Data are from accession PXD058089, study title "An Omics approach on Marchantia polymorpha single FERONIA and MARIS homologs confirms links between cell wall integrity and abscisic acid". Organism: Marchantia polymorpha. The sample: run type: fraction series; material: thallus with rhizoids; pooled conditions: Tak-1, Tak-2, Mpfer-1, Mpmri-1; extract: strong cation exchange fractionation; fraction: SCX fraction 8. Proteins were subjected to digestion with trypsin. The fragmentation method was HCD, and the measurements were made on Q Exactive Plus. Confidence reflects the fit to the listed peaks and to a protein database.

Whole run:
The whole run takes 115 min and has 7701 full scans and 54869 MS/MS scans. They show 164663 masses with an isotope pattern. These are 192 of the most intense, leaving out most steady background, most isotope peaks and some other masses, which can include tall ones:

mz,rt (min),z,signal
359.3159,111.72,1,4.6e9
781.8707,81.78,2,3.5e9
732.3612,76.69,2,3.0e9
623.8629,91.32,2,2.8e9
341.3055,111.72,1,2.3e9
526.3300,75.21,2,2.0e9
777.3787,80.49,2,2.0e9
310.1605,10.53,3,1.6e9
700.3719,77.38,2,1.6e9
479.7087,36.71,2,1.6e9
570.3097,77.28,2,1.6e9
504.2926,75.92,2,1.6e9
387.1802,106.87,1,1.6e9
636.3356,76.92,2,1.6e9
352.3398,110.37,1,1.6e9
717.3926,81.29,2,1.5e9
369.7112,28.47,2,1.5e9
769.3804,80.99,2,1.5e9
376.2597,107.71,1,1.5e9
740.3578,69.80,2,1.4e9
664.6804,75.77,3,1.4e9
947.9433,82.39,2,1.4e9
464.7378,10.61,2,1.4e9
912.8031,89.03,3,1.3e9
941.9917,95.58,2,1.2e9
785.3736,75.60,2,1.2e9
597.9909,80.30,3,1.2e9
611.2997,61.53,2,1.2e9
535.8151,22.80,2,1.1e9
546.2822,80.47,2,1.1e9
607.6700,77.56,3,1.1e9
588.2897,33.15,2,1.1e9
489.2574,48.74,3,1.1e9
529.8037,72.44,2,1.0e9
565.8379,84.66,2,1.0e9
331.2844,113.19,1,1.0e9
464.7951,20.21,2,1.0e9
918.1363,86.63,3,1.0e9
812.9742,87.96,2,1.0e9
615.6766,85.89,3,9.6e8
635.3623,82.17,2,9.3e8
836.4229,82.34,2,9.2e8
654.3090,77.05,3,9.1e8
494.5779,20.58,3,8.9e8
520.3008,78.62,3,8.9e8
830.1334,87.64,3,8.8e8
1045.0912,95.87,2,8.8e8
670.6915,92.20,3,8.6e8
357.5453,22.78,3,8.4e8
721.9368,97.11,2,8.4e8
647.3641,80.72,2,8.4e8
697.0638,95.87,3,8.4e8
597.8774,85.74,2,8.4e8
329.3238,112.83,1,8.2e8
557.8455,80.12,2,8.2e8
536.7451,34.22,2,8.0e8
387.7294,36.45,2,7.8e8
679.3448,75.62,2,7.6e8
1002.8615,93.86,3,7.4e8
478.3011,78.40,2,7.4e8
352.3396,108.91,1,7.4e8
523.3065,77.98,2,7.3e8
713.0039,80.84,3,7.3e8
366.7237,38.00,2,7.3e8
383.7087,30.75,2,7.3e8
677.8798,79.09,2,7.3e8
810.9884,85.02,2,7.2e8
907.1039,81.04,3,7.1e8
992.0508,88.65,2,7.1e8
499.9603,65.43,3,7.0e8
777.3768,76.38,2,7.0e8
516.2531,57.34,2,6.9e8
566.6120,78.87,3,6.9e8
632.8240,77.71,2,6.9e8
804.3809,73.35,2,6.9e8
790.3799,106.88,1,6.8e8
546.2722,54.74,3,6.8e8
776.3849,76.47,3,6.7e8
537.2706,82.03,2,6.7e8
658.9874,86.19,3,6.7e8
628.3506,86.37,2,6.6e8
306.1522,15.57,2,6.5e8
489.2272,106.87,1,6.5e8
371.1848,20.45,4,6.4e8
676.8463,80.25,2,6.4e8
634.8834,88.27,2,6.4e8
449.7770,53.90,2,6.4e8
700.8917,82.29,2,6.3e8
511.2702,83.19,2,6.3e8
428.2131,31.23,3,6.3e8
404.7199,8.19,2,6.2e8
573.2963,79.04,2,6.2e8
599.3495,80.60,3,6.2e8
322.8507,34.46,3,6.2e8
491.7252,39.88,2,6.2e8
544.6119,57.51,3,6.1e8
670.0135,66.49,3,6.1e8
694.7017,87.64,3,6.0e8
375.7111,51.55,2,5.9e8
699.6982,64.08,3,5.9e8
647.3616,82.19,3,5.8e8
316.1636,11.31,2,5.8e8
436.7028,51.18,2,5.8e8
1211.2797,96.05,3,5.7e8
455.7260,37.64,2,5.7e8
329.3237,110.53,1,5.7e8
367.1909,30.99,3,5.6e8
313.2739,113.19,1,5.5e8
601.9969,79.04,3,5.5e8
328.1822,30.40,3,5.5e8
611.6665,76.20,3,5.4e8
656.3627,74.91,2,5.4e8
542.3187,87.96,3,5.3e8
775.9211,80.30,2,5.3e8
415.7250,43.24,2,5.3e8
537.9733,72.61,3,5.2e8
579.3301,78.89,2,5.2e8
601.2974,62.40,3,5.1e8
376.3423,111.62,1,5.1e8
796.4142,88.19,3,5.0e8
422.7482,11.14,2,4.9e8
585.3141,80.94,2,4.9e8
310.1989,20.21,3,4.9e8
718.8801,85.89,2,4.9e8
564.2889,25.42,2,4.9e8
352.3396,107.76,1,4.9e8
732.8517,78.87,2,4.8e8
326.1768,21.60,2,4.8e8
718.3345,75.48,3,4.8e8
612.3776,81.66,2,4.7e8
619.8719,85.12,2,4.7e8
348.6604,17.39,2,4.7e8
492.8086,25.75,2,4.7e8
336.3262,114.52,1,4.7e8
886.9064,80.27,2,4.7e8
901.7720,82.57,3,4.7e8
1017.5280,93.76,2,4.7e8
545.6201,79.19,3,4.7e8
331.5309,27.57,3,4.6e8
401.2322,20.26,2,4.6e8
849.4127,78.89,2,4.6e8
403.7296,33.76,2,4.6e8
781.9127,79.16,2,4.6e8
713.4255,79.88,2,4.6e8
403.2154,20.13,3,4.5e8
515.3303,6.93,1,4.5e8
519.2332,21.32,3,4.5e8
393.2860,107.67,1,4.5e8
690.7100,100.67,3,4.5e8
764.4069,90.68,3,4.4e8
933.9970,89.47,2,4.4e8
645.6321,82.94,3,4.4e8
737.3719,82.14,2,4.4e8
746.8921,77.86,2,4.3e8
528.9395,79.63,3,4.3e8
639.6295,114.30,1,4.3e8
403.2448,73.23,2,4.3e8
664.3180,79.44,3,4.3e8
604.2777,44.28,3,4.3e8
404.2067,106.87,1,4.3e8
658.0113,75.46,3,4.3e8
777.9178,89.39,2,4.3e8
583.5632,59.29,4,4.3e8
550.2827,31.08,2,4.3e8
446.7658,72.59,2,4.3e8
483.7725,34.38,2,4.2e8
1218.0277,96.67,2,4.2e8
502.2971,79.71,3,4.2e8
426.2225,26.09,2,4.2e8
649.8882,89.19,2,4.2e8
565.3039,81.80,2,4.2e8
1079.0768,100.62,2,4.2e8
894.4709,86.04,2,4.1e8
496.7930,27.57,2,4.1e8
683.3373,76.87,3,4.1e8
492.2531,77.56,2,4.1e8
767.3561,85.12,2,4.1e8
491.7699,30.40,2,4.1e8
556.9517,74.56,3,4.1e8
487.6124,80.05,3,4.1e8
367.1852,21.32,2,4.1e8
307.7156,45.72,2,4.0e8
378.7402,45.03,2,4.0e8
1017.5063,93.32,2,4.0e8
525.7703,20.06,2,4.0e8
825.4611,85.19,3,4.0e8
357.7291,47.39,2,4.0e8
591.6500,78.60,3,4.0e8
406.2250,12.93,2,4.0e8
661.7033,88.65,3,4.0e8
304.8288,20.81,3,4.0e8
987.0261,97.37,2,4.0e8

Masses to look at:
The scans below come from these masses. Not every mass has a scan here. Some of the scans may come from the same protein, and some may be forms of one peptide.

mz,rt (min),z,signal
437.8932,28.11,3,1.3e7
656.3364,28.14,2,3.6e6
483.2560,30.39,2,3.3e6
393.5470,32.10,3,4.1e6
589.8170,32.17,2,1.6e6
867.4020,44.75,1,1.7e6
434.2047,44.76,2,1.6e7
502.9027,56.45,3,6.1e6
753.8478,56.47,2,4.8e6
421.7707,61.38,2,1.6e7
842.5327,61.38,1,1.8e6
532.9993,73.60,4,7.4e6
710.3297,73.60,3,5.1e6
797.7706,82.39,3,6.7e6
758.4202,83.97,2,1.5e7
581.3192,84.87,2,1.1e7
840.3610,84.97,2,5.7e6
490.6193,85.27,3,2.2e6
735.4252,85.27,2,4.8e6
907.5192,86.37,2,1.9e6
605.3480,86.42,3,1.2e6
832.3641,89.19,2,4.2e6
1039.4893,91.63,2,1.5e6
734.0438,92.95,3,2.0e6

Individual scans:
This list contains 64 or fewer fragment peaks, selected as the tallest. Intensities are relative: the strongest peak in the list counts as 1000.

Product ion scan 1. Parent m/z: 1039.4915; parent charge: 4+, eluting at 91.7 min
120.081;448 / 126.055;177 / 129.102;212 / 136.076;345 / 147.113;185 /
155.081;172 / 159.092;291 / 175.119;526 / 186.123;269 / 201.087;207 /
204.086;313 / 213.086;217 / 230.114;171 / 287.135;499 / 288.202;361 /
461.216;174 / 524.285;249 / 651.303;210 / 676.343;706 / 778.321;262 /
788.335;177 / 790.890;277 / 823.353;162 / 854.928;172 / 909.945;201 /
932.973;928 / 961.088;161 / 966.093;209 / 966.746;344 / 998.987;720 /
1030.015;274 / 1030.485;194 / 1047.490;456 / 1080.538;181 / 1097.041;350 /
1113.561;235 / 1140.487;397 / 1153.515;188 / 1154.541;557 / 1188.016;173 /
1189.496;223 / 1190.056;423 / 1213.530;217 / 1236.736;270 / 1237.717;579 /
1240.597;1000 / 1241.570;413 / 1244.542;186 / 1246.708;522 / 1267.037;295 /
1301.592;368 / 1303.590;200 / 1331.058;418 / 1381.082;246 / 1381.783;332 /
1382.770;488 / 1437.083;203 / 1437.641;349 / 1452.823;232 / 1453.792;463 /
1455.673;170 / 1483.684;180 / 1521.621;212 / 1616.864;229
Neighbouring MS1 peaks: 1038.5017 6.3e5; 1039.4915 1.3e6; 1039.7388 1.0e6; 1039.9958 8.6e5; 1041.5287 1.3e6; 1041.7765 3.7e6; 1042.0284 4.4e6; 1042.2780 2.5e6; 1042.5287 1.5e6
What it could be: {"EALSEEEAAQWSETITADVEQQQSAAPQRPFSDVYSR via the M+1 peak": "fairly high, 90%"}
Ions assigned: 175.12 y1, 524.29 y4, 676.34 y11++, 790.89 y14++, 854.93 y15++, 1047.49 y18++, 1097.04 y19++, 1154.54 y20++, 1190.06 y21++, 1240.60 y22++, 1455.67 y26++, 201.09 b2, 788.34 b7, 1244.54 b11, 909.95 y16-H2O++, 230.11 internal SAA, 287.14 internal QSA, 120.08 F immonium, 136.08 Y immonium, 159.09 W immonium

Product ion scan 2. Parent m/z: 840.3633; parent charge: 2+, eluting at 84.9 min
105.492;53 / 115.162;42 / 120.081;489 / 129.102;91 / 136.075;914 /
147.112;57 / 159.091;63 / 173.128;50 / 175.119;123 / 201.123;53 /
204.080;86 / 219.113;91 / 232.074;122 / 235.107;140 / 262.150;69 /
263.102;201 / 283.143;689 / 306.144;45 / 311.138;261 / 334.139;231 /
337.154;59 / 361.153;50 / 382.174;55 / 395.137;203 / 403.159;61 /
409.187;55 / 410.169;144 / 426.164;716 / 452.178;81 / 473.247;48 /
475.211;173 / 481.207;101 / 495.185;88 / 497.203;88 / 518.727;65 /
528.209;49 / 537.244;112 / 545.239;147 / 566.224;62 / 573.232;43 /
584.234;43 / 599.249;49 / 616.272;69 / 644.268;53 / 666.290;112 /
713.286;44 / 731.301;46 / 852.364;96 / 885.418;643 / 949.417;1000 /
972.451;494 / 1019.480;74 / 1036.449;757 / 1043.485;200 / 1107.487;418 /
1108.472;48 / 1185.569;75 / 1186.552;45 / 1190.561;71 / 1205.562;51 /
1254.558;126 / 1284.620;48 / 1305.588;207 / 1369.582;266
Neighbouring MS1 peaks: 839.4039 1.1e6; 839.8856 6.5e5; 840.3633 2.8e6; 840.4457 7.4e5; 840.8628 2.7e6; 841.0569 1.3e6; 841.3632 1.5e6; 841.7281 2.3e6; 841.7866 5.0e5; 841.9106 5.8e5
What it could be: {"YFDFASPWEQM(ox)SR": "high, 99%"}
Ions assigned: 175.12 y1, 262.15 y2, 409.19 y3, 537.24 y4, 666.29 y5, 852.36 y6, 949.42 y7, 475.21 y7++, 1036.45 y8, 518.73 y8++, 1107.49 y9, 1254.56 y10, 1369.58 y11, 311.14 b2, 426.16 b3, 573.23 b4, 644.27 b5, 731.30 b6, 473.25 y4-CH4SO, 885.42 y7-CH4SO, 972.45 y8-CH4SO, 1043.49 y9-CH4SO, 545.24 y9-H2O++, 1190.56 y10-CH4SO, 1305.59 y11-CH4SO, 713.29 b6-H2O, 283.14 a2, 616.27 a5, 219.11 internal FA, 235.11 internal FD-CO, 263.10 internal FD, 306.14 internal FAS, 334.14 internal DFA, 410.17 internal FDF, 481.21 internal FDFA, 120.08 F immonium, 136.08 Y immonium, 159.09 W immonium

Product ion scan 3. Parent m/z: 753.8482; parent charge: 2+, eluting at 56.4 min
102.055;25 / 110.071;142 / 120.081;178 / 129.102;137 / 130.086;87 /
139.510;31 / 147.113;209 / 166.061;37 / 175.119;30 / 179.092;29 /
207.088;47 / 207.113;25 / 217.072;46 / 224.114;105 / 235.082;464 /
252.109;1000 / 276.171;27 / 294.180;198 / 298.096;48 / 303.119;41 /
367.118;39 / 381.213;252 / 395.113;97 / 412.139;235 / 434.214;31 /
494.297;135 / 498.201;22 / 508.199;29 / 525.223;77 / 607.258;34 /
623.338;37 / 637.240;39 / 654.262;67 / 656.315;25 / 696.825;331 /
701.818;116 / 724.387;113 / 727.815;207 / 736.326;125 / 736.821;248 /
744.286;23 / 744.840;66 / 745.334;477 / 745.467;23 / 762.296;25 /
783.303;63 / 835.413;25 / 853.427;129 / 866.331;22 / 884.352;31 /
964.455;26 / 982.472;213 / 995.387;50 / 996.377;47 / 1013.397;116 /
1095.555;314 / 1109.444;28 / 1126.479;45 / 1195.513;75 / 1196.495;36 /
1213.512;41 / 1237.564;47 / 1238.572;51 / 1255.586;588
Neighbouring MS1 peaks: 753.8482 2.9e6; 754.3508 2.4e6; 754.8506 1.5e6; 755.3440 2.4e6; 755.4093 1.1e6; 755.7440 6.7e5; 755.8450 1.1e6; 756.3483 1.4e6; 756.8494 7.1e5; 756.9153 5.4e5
What it could be: {"NHC(cam)LEETELSFK": "high, 99%"}
Ions assigned: 147.11 y1, 294.18 y2, 381.21 y3, 494.30 y4, 623.34 y5, 724.39 y6, 853.43 y7, 982.47 y8, 1095.56 y9, 1255.59 y10, 696.83 y11++, 252.11 b2, 412.14 b3, 525.22 b4, 654.26 b5, 783.30 b6, 884.35 b7, 1013.40 b8, 1126.48 b9, 1213.51 b10, 607.26 b10++, 129.10 y1-H2O, 130.09 y1-NH3, 276.17 y2-H2O, 835.41 y7-H2O, 964.46 y8-H2O, 1237.56 y10-H2O, 235.08 b2-NH3, 395.11 b3-NH3, 508.20 b4-NH3, 637.24 b5-NH3, 995.39 b8-H2O, 996.38 b8-NH3, 498.20 b8-H2O++, 1196.50 b10-NH3, 224.11 a2, 744.84 p-H2O++, 745.33 p-NH3++, 298.10 internal HC(cam), 102.06 E immonium, 110.07 H immonium, 120.08 F immonium, 1238.57 y10-H2O iso1

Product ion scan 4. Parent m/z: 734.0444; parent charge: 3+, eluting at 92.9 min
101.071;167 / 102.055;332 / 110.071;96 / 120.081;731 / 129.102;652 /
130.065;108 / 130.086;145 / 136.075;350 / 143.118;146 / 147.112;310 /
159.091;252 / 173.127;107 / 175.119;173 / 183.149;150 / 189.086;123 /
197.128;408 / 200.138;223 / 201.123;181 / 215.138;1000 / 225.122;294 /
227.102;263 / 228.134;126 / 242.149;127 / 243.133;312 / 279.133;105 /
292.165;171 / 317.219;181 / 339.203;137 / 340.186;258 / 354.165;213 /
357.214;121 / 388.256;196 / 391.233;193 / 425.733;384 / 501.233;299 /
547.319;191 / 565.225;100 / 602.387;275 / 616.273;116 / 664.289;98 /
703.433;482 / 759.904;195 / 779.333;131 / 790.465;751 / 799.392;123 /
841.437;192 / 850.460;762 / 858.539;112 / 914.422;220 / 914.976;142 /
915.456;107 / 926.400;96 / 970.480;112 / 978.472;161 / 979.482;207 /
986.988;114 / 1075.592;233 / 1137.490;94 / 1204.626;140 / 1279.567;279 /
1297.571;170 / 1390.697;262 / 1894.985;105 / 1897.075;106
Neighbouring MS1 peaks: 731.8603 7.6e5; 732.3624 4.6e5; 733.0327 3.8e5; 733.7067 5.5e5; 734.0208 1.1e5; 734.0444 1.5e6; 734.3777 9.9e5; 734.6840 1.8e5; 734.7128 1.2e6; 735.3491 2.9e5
What it could be: {"ELEFYKWEGDLSTTLAAVK": "high, 99%"}
Ions assigned: 147.11 y1, 317.22 y3, 388.26 y4, 602.39 y6, 703.43 y7, 790.47 y8, 1075.59 y11, 1204.63 y12, 1390.70 y13, 759.90 y14++, 841.44 y15++, 914.98 y16++, 979.48 y17++, 243.13 b2, 1297.57 b10, 129.10 y1-H2O, 130.09 y1-NH3, 970.48 y17-H2O++, 225.12 b2-H2O, 354.17 b3-H2O, 501.23 b4-H2O, 664.29 b5-H2O, 978.47 b7-H2O, 1279.57 b10-H2O, 102.06 a1, 215.14 a2, 173.13 internal LS-CO, 189.09 internal ST, 201.12 internal LS, 242.15 internal AAV, 292.17 internal YK, 357.21 internal TLAA, 120.08 F immonium, 136.08 Y immonium, 159.09 W immonium

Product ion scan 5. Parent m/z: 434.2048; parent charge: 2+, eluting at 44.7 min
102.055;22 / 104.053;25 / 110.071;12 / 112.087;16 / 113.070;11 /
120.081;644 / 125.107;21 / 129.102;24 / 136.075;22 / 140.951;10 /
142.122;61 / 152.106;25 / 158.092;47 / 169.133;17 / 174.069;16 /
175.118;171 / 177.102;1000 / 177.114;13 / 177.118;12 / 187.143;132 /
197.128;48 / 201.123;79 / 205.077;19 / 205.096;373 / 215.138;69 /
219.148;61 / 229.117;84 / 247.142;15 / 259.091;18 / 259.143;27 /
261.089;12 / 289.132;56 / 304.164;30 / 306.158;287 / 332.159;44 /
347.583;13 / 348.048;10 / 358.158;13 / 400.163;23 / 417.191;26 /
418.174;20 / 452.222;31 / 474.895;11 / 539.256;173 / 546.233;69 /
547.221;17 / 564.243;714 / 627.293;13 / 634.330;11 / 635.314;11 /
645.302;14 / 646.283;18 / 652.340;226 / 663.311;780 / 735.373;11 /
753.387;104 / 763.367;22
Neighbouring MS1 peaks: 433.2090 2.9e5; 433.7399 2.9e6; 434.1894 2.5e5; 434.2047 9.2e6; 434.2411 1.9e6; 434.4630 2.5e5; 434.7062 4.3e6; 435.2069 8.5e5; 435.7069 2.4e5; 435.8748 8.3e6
What it could be: {"GFVEEMR": "high, 98%"}
Ions assigned: 175.12 y1, 306.16 y2, 564.24 y4, 663.31 y5, 332.16 y5++, 205.10 b2, 304.16 b3, 158.09 y1-NH3, 289.13 y2-NH3, 417.19 y3-H2O, 418.17 y3-NH3, 546.23 y4-H2O, 547.22 y4-NH3, 645.30 y5-H2O, 646.28 y5-NH3, 177.10 a2, 201.12 internal VE-CO, 219.15 internal FV-CO, 229.12 internal VE, 247.14 internal FV, 259.09 internal EE, 261.09 internal EM, 358.16 internal VEE, 102.06 E immonium, 104.05 M immonium, 112.09 R-NH3 immonium, 120.08 F immonium
Looks chimeric with: LTLSYNR/2 at m/z 433.74, with 215.14 b2, 452.22 y3, 539.26 y4, 652.34 y5, 753.39 y6

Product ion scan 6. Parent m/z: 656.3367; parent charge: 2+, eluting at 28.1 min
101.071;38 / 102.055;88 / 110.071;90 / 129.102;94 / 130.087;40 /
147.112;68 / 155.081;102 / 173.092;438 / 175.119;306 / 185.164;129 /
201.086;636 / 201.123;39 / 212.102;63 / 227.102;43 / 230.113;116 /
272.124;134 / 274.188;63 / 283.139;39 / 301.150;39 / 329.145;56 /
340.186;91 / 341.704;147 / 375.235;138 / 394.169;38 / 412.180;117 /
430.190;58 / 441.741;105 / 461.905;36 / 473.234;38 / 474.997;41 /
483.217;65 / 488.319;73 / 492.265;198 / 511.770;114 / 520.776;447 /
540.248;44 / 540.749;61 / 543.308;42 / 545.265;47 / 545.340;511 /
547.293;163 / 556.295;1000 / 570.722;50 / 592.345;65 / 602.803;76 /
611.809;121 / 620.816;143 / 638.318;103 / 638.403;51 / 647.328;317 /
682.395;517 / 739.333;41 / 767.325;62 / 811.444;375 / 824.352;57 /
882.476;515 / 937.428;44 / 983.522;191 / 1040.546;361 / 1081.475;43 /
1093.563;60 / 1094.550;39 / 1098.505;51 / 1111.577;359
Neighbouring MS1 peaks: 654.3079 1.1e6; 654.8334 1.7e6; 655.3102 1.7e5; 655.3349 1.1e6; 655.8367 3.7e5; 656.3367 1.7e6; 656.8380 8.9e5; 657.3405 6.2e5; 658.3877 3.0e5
What it could be: {"AEAGTAEHGLTVR": "high, 99%"}
Ions assigned: 175.12 y1, 274.19 y2, 375.24 y3, 488.32 y4, 545.34 y5, 682.40 y6, 341.70 y6++, 811.44 y7, 882.48 y8, 441.74 y8++, 983.52 y9, 492.27 y9++, 1040.55 y10, 520.78 y10++, 1111.58 y11, 556.30 y11++, 620.82 y12++, 201.09 b2, 272.12 b3, 329.15 b4, 430.19 b5, 767.33 b8, 824.35 b9, 937.43 b10, 511.77 y10-H2O++, 1093.56 y11-H2O, 1094.55 y11-NH3, 547.29 y11-H2O++, 611.81 y12-H2O++, 412.18 b5-H2O, 483.22 b6-H2O, 173.09 a2, 301.15 a4, 739.33 a8, 647.33 p-H2O++, 201.12 internal TV, 212.10 internal AGT-H2O, 230.11 internal AGT, 102.06 E immonium, 110.07 H immonium

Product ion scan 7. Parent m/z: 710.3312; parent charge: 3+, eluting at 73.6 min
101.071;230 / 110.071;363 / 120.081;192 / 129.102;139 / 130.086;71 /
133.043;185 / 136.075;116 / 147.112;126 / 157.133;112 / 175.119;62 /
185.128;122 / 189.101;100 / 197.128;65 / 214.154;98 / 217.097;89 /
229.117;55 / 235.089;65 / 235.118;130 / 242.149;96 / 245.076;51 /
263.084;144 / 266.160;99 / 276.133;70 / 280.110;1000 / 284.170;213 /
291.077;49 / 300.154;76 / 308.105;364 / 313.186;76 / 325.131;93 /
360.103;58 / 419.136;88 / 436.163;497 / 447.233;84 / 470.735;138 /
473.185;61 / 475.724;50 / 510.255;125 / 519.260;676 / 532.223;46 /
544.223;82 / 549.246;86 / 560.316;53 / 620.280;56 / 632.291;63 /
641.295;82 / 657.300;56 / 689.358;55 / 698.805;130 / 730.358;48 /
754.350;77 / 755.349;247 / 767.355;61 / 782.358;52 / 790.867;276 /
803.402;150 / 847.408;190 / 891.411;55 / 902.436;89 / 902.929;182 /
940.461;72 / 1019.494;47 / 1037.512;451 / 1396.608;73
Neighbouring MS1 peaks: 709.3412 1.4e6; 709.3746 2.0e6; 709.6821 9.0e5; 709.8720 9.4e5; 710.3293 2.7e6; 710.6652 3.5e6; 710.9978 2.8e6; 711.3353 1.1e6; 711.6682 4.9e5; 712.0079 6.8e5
What it could be: {"C(cam)FQLALDEDPHNELYHK": "high, 99%"}
Ions assigned: 147.11 y1, 284.17 y2, 447.23 y3, 560.32 y4, 689.36 y5, 803.40 y6, 940.46 y7, 470.74 y7++, 1037.51 y8, 519.26 y8++, 641.30 y10++, 1396.61 y11, 698.81 y11++, 755.35 y12++, 790.87 y13++, 847.41 y14++, 308.11 b2, 436.16 b3, 549.25 b4, 620.28 b5, 129.10 y1-H2O, 130.09 y1-NH3, 266.16 y2-H2O, 1019.49 y8-H2O, 510.26 y8-H2O++, 632.29 y10-H2O++, 782.36 y13-NH3++, 902.44 y15-H2O++, 902.93 y15-NH3++, 419.14 b3-NH3, 532.22 b4-NH3, 133.04 a1, 280.11 a2, 157.13 internal LA-CO, 185.13 internal LA, 214.15 internal QL-CO, 229.12 internal LD, 235.12 internal PH, 242.15 internal QL, 245.08 internal DE, 276.13 internal FQ, 300.15 internal ALD, 313.19 internal QLA, 360.10 internal DED, 473.19 internal LDED, 754.35 internal PHNELY, 101.07 Q immonium, 110.07 H immonium, 120.08 F immonium, 136.08 Y immonium

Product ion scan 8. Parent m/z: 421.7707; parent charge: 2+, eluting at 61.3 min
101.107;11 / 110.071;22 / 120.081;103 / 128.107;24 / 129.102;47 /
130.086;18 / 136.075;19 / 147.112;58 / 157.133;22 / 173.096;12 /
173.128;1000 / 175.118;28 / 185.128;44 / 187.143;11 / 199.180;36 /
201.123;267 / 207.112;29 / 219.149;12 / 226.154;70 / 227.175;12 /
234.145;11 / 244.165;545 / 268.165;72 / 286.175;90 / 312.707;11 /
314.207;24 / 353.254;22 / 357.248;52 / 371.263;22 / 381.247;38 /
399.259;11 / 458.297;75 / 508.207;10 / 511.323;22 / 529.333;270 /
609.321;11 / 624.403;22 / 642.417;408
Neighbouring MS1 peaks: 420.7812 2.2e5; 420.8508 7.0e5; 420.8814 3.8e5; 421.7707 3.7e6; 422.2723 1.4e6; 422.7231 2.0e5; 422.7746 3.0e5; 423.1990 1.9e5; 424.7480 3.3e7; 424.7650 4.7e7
What it could be: {"SLIATLPK": "fairly high, 85%", "SIIATLPK": "very low, 10%"}
The sequence fits with Ile and with Leu.
Ions assigned for the first candidate: 147.11 y1, 244.17 y2, 357.25 y3, 458.30 y4, 529.33 y5, 642.42 y6, 201.12 b2, 314.21 b3, 129.10 y1-H2O, 130.09 y1-NH3, 226.15 y2-H2O, 511.32 y5-H2O, 624.40 y6-H2O, 312.71 y6-H2O++, 173.13 a2, 157.13 internal IA-CO, 185.13 internal IA, 199.18 internal LI-CO, 227.18 internal LI, 268.17 internal IAT-H2O, 286.18 internal IAT, 399.26 internal LIAT, 101.11 K immonium

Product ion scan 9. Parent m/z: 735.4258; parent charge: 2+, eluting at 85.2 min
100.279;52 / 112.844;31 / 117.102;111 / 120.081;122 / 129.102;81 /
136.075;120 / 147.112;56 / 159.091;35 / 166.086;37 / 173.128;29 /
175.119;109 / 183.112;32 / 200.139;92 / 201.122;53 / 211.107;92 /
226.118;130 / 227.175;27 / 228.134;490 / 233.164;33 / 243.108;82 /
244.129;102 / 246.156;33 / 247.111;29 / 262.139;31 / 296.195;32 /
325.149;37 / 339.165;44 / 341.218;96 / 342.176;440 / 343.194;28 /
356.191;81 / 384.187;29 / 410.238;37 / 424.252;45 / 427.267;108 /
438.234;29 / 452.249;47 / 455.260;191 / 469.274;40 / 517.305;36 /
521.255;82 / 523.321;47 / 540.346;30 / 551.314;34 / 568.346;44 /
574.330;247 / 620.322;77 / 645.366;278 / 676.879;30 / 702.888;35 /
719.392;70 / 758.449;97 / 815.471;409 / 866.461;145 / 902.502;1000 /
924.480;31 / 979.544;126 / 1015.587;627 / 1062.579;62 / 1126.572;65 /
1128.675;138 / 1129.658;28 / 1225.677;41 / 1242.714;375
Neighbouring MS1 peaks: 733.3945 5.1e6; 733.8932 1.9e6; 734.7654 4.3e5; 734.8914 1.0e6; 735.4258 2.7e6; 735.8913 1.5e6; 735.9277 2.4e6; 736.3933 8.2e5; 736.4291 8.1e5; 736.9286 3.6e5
What it could be: {"VQNLLSGLAGSALAR": "high, 99%"}
Ions assigned: 175.12 y1, 246.16 y2, 517.31 y5, 574.33 y6, 645.37 y7, 758.45 y8, 815.47 y9, 902.50 y10, 1015.59 y11, 1128.68 y12, 1242.71 y13, 228.13 b2, 342.18 b3, 455.26 b4, 568.35 b5, 1225.68 y13-NH3, 676.88 y14-H2O++, 211.11 b2-NH3, 325.15 b3-NH3, 438.23 b4-NH3, 551.31 b5-NH3, 200.14 a2, 427.27 a4, 540.35 a5, 173.13 internal LS-CO, 183.11 internal LS-H2O, 201.12 internal LS, 227.18 internal LL, 243.11 internal QN, 341.22 internal NLL, 343.19 internal SALA, 356.19 internal QNL, 469.27 internal QNLL

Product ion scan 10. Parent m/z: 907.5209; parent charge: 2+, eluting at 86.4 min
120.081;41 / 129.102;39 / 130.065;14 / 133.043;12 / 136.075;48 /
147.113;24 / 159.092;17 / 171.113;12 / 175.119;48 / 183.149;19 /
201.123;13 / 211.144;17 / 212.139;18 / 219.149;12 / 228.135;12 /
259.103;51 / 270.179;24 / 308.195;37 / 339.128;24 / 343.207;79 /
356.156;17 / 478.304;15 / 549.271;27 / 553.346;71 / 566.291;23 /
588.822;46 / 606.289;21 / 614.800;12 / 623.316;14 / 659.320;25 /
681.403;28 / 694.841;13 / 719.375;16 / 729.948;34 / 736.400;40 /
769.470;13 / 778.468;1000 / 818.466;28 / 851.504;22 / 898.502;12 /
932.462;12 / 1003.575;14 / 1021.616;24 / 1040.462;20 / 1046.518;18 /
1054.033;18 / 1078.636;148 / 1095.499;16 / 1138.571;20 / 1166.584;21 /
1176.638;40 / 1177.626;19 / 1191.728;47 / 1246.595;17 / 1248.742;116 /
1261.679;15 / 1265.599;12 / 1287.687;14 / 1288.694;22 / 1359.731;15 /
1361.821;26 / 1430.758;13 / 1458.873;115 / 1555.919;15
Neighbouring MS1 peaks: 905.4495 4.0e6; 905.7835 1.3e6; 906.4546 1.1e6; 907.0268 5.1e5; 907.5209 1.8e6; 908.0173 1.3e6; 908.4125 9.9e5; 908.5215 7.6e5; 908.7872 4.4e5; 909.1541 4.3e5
What it could be: {"SGNPPLGLGLGGLQPLPAR": "high, 99%"}
Ions assigned: 175.12 y1, 343.21 y3, 553.35 y5, 681.40 y6, 851.50 y8, 1021.62 y10, 1078.64 y11, 1191.73 y12, 1248.74 y13, 1361.82 y14, 1458.87 y15, 729.95 y15++, 1555.92 y16, 778.47 y16++, 259.10 b3, 356.16 b4, 566.29 b6, 623.32 b7, 736.40 b8, 1261.68 b14, 339.13 b4-NH3, 549.27 b6-NH3, 606.29 b7-NH3, 719.38 b8-NH3, 898.50 p-H2O++, 171.11 internal LG, 183.15 internal PL-CO, 211.14 internal PL, 228.14 internal GLG, 308.20 internal PPL, 478.30 internal PPLGL

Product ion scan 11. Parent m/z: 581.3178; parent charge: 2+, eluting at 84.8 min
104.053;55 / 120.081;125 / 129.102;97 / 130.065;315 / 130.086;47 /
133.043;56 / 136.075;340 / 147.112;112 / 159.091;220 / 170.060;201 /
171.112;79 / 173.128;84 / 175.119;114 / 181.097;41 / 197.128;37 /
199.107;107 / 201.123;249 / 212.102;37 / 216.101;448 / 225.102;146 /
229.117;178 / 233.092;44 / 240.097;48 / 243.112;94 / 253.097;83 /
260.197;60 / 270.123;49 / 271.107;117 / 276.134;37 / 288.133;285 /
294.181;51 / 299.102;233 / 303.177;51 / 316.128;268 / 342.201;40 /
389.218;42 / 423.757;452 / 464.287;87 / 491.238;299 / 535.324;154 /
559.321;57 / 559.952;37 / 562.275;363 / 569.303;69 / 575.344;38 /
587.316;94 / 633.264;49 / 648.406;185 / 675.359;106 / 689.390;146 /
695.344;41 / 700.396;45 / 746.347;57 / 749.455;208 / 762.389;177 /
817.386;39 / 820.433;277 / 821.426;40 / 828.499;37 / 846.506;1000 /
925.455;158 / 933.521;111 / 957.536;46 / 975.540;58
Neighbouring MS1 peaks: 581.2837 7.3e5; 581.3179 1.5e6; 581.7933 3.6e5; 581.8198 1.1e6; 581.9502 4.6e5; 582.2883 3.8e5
What it could be: {"WEPTIAGFIK": "high, 99%"}
Ions assigned: 147.11 y1, 260.20 y2, 464.29 y4, 535.32 y5, 648.41 y6, 749.46 y7, 846.51 y8, 423.76 y8++, 975.54 y9, 316.13 b2, 129.10 y1-H2O, 130.09 y1-NH3, 828.50 y8-H2O, 957.54 y9-H2O, 288.13 a2, 276.13 internal AGF, 389.22 internal IAGF, 587.32 internal PTIAGF, 120.08 F immonium, 159.09 W immonium

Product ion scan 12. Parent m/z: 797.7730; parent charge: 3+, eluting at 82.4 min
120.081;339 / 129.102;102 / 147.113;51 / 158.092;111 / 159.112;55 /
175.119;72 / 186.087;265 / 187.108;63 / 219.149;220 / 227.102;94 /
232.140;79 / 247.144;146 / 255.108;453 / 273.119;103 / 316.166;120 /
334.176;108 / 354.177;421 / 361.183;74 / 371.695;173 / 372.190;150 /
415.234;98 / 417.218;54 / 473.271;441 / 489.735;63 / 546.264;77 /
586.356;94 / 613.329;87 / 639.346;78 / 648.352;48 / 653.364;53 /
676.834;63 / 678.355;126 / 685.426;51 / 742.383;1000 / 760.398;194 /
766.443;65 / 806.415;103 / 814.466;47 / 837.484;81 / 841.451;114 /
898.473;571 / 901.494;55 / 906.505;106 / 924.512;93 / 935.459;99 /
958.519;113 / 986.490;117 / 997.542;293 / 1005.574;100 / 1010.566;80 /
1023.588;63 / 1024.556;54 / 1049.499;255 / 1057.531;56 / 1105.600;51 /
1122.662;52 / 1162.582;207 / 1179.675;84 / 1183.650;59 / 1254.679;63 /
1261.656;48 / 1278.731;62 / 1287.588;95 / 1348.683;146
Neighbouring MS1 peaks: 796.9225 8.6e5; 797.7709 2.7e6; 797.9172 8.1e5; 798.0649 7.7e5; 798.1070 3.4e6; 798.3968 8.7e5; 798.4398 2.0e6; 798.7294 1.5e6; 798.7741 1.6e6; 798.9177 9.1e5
What it could be: {"NASVPALKDQIASVVGVPVENQR": "high, 99%"}
Ions assigned: 175.12 y1, 417.22 y3, 546.26 y4, 742.38 y6, 371.70 y6++, 841.45 y7, 898.47 y8, 997.54 y9, 1183.65 y11, 1254.68 y12, 1010.57 y19++, 186.09 b2, 273.12 b3, 372.19 b4, 653.36 b7, 648.35 b13++, 255.11 b3-H2O, 354.18 b4-H2O, 639.35 b13-H2O++, 158.09 a2, 159.11 internal SV-CO, 187.11 internal SV
Looks chimeric with: LLRDDFPEANDFGSEVIPGATK/3 at m/z 797.73, with 147.11 y1, 473.27 y5, 586.36 y6, 613.33 b5, 685.43 y7, 760.40 b6, 814.47 y8, 901.49 y9, 958.52 y10, 986.49 b8, 1057.53 b9

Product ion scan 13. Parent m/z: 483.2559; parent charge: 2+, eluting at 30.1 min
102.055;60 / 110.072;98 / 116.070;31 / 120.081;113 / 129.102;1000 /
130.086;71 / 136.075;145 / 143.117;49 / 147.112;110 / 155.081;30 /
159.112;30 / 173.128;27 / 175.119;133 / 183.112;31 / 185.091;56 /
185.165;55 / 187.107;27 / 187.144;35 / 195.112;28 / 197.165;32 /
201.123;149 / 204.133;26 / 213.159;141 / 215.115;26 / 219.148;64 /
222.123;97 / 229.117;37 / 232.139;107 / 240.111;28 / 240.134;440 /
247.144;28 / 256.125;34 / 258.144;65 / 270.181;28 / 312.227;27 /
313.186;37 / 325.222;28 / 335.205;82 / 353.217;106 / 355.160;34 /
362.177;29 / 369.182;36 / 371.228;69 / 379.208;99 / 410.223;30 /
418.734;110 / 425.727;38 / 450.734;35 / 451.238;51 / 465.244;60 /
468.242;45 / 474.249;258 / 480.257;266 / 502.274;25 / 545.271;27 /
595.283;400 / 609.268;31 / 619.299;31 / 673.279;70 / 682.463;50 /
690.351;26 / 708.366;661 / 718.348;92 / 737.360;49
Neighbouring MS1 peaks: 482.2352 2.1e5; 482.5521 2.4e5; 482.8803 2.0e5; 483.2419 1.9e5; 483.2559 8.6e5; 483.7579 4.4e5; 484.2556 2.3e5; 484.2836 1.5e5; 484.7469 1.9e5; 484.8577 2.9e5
What it could be: {"EKLDTFGR": "high, 99%"}
Ions assigned: 175.12 y1, 232.14 y2, 379.21 y3, 480.26 y4, 595.28 y5, 708.37 y6, 418.73 y7++, 258.14 b2, 371.23 b3, 215.12 y2-NH3, 362.18 y3-NH3, 690.35 y6-H2O, 410.22 y7-NH3++, 240.13 b2-H2O, 353.22 b3-H2O, 468.24 b4-H2O, 102.06 a1, 474.25 p-H2O++, 201.12 internal LD-CO, 229.12 internal LD, 120.08 F immonium

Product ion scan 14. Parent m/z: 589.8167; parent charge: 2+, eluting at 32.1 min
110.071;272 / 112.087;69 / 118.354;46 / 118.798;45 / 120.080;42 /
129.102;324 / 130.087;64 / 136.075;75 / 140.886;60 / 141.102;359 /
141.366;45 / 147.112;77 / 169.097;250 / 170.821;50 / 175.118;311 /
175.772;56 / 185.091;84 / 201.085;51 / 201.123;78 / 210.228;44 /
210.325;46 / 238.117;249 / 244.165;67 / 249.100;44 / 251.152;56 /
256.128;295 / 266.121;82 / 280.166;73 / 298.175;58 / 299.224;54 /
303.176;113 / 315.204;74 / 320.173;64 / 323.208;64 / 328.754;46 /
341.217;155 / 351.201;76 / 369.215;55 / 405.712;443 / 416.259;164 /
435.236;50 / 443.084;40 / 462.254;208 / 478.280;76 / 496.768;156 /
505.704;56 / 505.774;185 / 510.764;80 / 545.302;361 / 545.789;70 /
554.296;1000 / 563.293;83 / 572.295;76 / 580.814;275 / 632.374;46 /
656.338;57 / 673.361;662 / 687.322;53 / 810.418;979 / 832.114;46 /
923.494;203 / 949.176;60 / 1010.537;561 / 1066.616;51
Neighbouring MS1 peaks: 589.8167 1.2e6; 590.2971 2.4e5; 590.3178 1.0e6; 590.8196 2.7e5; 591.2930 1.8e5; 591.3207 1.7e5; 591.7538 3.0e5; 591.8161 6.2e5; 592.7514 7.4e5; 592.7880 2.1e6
What it could be: {"APSLHQELQR": "high, 99%"}
Ions assigned: 175.12 y1, 303.18 y2, 416.26 y3, 545.30 y4, 673.36 y5, 810.42 y6, 405.71 y6++, 923.49 y7, 462.25 y7++, 1010.54 y8, 505.77 y8++, 554.30 y9++, 169.10 b2, 256.13 b3, 369.22 b4, 656.34 y5-NH3, 496.77 y8-H2O++, 545.79 y9-NH3++, 238.12 b3-H2O, 351.20 b4-H2O, 141.10 a2, 341.22 a4, 580.81 p-H2O++, 185.09 internal PS, 201.12 internal SL, 266.12 internal HQ, 280.17 internal PSL-H2O, 298.18 internal PSL, 435.24 internal PSLH, 563.29 internal PSLHQ, 110.07 H immonium, 112.09 R-NH3 immonium

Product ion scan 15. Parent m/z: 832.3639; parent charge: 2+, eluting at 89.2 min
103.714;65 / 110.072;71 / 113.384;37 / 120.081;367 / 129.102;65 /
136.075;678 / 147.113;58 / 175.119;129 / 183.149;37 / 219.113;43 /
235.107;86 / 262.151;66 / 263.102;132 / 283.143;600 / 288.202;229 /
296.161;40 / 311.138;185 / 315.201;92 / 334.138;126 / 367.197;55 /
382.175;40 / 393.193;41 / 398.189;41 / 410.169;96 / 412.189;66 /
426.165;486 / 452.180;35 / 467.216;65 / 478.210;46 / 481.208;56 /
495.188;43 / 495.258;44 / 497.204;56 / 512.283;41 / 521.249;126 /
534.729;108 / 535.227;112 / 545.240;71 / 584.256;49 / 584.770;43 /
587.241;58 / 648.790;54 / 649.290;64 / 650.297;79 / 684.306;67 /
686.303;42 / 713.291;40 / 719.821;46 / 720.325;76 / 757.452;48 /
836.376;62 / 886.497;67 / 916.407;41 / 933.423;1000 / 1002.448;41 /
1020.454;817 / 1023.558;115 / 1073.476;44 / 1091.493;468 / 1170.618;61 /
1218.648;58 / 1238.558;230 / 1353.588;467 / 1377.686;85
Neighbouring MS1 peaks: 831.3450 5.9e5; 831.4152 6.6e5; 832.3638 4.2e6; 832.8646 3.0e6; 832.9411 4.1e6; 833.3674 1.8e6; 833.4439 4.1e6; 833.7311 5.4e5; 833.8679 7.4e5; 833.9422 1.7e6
Against scan 2, this peptide measures about 16.00 Da lighter. The peaks in common include scan 2's b2, b3, y1 and y2. Shifted by that mass: scan 2's y3 to 393.19, y4 to 521.25, y5 to 650.30, y6 to 836.38, y7 to 933.42.
What it could be: {"YFDFASPWEQMSR": "high, 99%"}
Ions assigned: 175.12 y1, 262.15 y2, 393.19 y3, 521.25 y4, 650.30 y5, 836.38 y6, 933.42 y7, 467.22 y7++, 1020.45 y8, 1091.49 y9, 1238.56 y10, 1353.59 y11, 311.14 b2, 426.17 b3, 1002.45 y8-H2O, 1073.48 y9-H2O, 713.29 b6-H2O, 283.14 a2, 219.11 internal FA, 235.11 internal FD-CO, 263.10 internal FD, 334.14 internal DFA, 410.17 internal FDF, 481.21 internal FDFA, 120.08 F immonium, 136.08 Y immonium

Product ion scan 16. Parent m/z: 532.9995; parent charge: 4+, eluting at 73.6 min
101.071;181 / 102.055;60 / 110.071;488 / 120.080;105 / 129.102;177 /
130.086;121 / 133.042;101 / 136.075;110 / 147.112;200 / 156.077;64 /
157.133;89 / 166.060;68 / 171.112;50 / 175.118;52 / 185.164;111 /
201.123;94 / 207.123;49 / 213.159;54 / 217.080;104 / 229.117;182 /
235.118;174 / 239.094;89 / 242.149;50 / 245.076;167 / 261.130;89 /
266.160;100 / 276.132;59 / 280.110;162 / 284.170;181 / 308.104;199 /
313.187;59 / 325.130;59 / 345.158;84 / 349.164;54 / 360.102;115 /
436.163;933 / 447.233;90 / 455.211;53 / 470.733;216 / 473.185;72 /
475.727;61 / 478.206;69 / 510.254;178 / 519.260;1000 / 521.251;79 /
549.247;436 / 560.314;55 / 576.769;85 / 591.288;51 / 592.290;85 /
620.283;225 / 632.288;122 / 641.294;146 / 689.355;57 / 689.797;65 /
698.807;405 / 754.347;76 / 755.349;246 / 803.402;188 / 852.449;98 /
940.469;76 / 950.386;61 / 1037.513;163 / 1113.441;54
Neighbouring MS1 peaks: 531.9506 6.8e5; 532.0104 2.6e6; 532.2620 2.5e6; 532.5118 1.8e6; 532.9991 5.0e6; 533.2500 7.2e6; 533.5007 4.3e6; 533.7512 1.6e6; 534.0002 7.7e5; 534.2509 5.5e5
Same neutral mass as scan 7, at another charge and at about the same time. The peaks in common include that scan's y5, y6, y7++, y8, y8++, y10++, y11++ and y12++.
What it could be: {"C(cam)FQLALDEDPHNELYHK": "high, 99%"}
Ions assigned: 147.11 y1, 284.17 y2, 447.23 y3, 560.31 y4, 689.36 y5, 803.40 y6, 470.73 y7++, 1037.51 y8, 519.26 y8++, 576.77 y9++, 641.29 y10++, 698.81 y11++, 755.35 y12++, 308.10 b2, 436.16 b3, 549.25 b4, 620.28 b5, 129.10 y1-H2O, 130.09 y1-NH3, 266.16 y2-H2O, 510.25 y8-H2O++, 632.29 y10-H2O++, 689.80 y11-H2O++, 133.04 a1, 280.11 a2, 521.25 a4, 592.29 a5, 201.12 internal LD-CO, 207.12 internal PH-CO, 217.08 internal DE-CO, 229.12 internal LD, 235.12 internal PH, 242.15 internal QL, 245.08 internal DE, 276.13 internal FQ, 313.19 internal QLA, 360.10 internal DED, 473.19 internal LDED, 478.21 internal PHNE, 591.29 internal PHNEL, 754.35 internal PHNELY, 101.07 Q immonium, 102.06 E immonium, 110.07 H immonium, 120.08 F immonium, 136.08 Y immonium

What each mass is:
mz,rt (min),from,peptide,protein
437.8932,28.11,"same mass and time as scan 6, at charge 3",AEAGTAEHGLTVR,Ubiquitin-like domain-containing protein (A0AAF6C1J3)
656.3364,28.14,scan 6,AEAGTAEHGLTVR,Ubiquitin-like domain-containing protein (A0AAF6C1J3)
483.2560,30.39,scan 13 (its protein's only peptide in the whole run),EKLDTFGR,NusB/RsmB/TIM44 domain-containing protein (A0AAF6AY55) (rests on one peptide)
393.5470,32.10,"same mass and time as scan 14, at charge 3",APSLHQELQR,Mitochondrial import receptor subunit TOM20 (A0A176VL76)
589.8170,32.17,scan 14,APSLHQELQR,Mitochondrial import receptor subunit TOM20 (A0A176VL76)
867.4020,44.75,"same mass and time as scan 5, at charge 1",GFVEEMR,heme oxygenase (biliverdin-producing) (A0AAF6BQP6)
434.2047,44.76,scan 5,GFVEEMR,heme oxygenase (biliverdin-producing) (A0AAF6BQP6)
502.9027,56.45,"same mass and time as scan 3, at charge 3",NHC(cam)LEETELSFK,heme oxygenase (biliverdin-producing) (A0AAF6BQP6)
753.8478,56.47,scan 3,NHC(cam)LEETELSFK,heme oxygenase (biliverdin-producing) (A0AAF6BQP6)
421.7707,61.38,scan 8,SLIATLPK,NAD9 (or a close relative)
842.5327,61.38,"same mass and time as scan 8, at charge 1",SLIATLPK,NAD9 (or a close relative)
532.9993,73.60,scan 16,C(cam)FQLALDEDPHNELYHK,Mitochondrial import receptor subunit TOM20 (A0A176VL76)
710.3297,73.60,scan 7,C(cam)FQLALDEDPHNELYHK,Mitochondrial import receptor subunit TOM20 (A0A176VL76)
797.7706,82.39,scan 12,NASVPALKDQIASVVGVPVENQR,Ubiquitin-like domain-containing protein (A0AAF6C1J3)
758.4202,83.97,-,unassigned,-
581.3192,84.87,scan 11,WEPTIAGFIK,heme oxygenase (biliverdin-producing) (A0AAF6BQP6)
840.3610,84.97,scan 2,YFDFASPWEQM(ox)SR,NAD9
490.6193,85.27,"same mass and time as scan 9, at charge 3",VQNLLSGLAGSALAR,Ubiquitin-like domain-containing protein (A0AAF6C1J3)
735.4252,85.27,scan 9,VQNLLSGLAGSALAR,Ubiquitin-like domain-containing protein (A0AAF6C1J3)
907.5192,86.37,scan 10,SGNPPLGLGLGGLQPLPAR,Ubiquitin-like domain-containing protein (A0AAF6C1J3)
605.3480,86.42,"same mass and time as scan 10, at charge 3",SGNPPLGLGLGGLQPLPAR,Ubiquitin-like domain-containing protein (A0AAF6C1J3)
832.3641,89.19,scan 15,YFDFASPWEQMSR,NAD9
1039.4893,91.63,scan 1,EALSEEEAAQWSETITADVEQQQSAAPQRPFSDVYSR via the M+1 peak,Ubiquitin-like domain-containing protein (A0AAF6C1J3)
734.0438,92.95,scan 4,ELEFYKWEGDLSTTLAAVK,heme oxygenase (biliverdin-producing) (A0AAF6BQP6)

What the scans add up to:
- Scans 1, 6, 9, 10 and 12: 5 peptides of Ubiquitin-like domain-containing protein (Mp_7g19730, A0AAF6C1J3). These scans cover residues 40-62, 374-388, 552-564, 936-954 and 1179-1215 of its 1326 residues.
- Scans 2, 8 and 15: 2 peptides of NADH dehydrogenase [ubiquinone] iron-sulfur protein 3 (NAD9, P34944). These scans cover residues 9-16 and 176-188 of its 195 residues. 1 of the peptides could also come from a close relative.
- Scans 3, 4, 5 and 11: 4 peptides of heme oxygenase (biliverdin-producing) (Mp_6g10740, A0AAF6BQP6). These scans cover residues 109-115, 142-151, 259-277 and 293-304 of its 315 residues.
- Scans 7, 14 and 16: 2 peptides of Mitochondrial import receptor subunit TOM20 (AXG93_154s1690, A0A176VL76). These scans cover residues 110-126 and 134-143 of its 208 residues.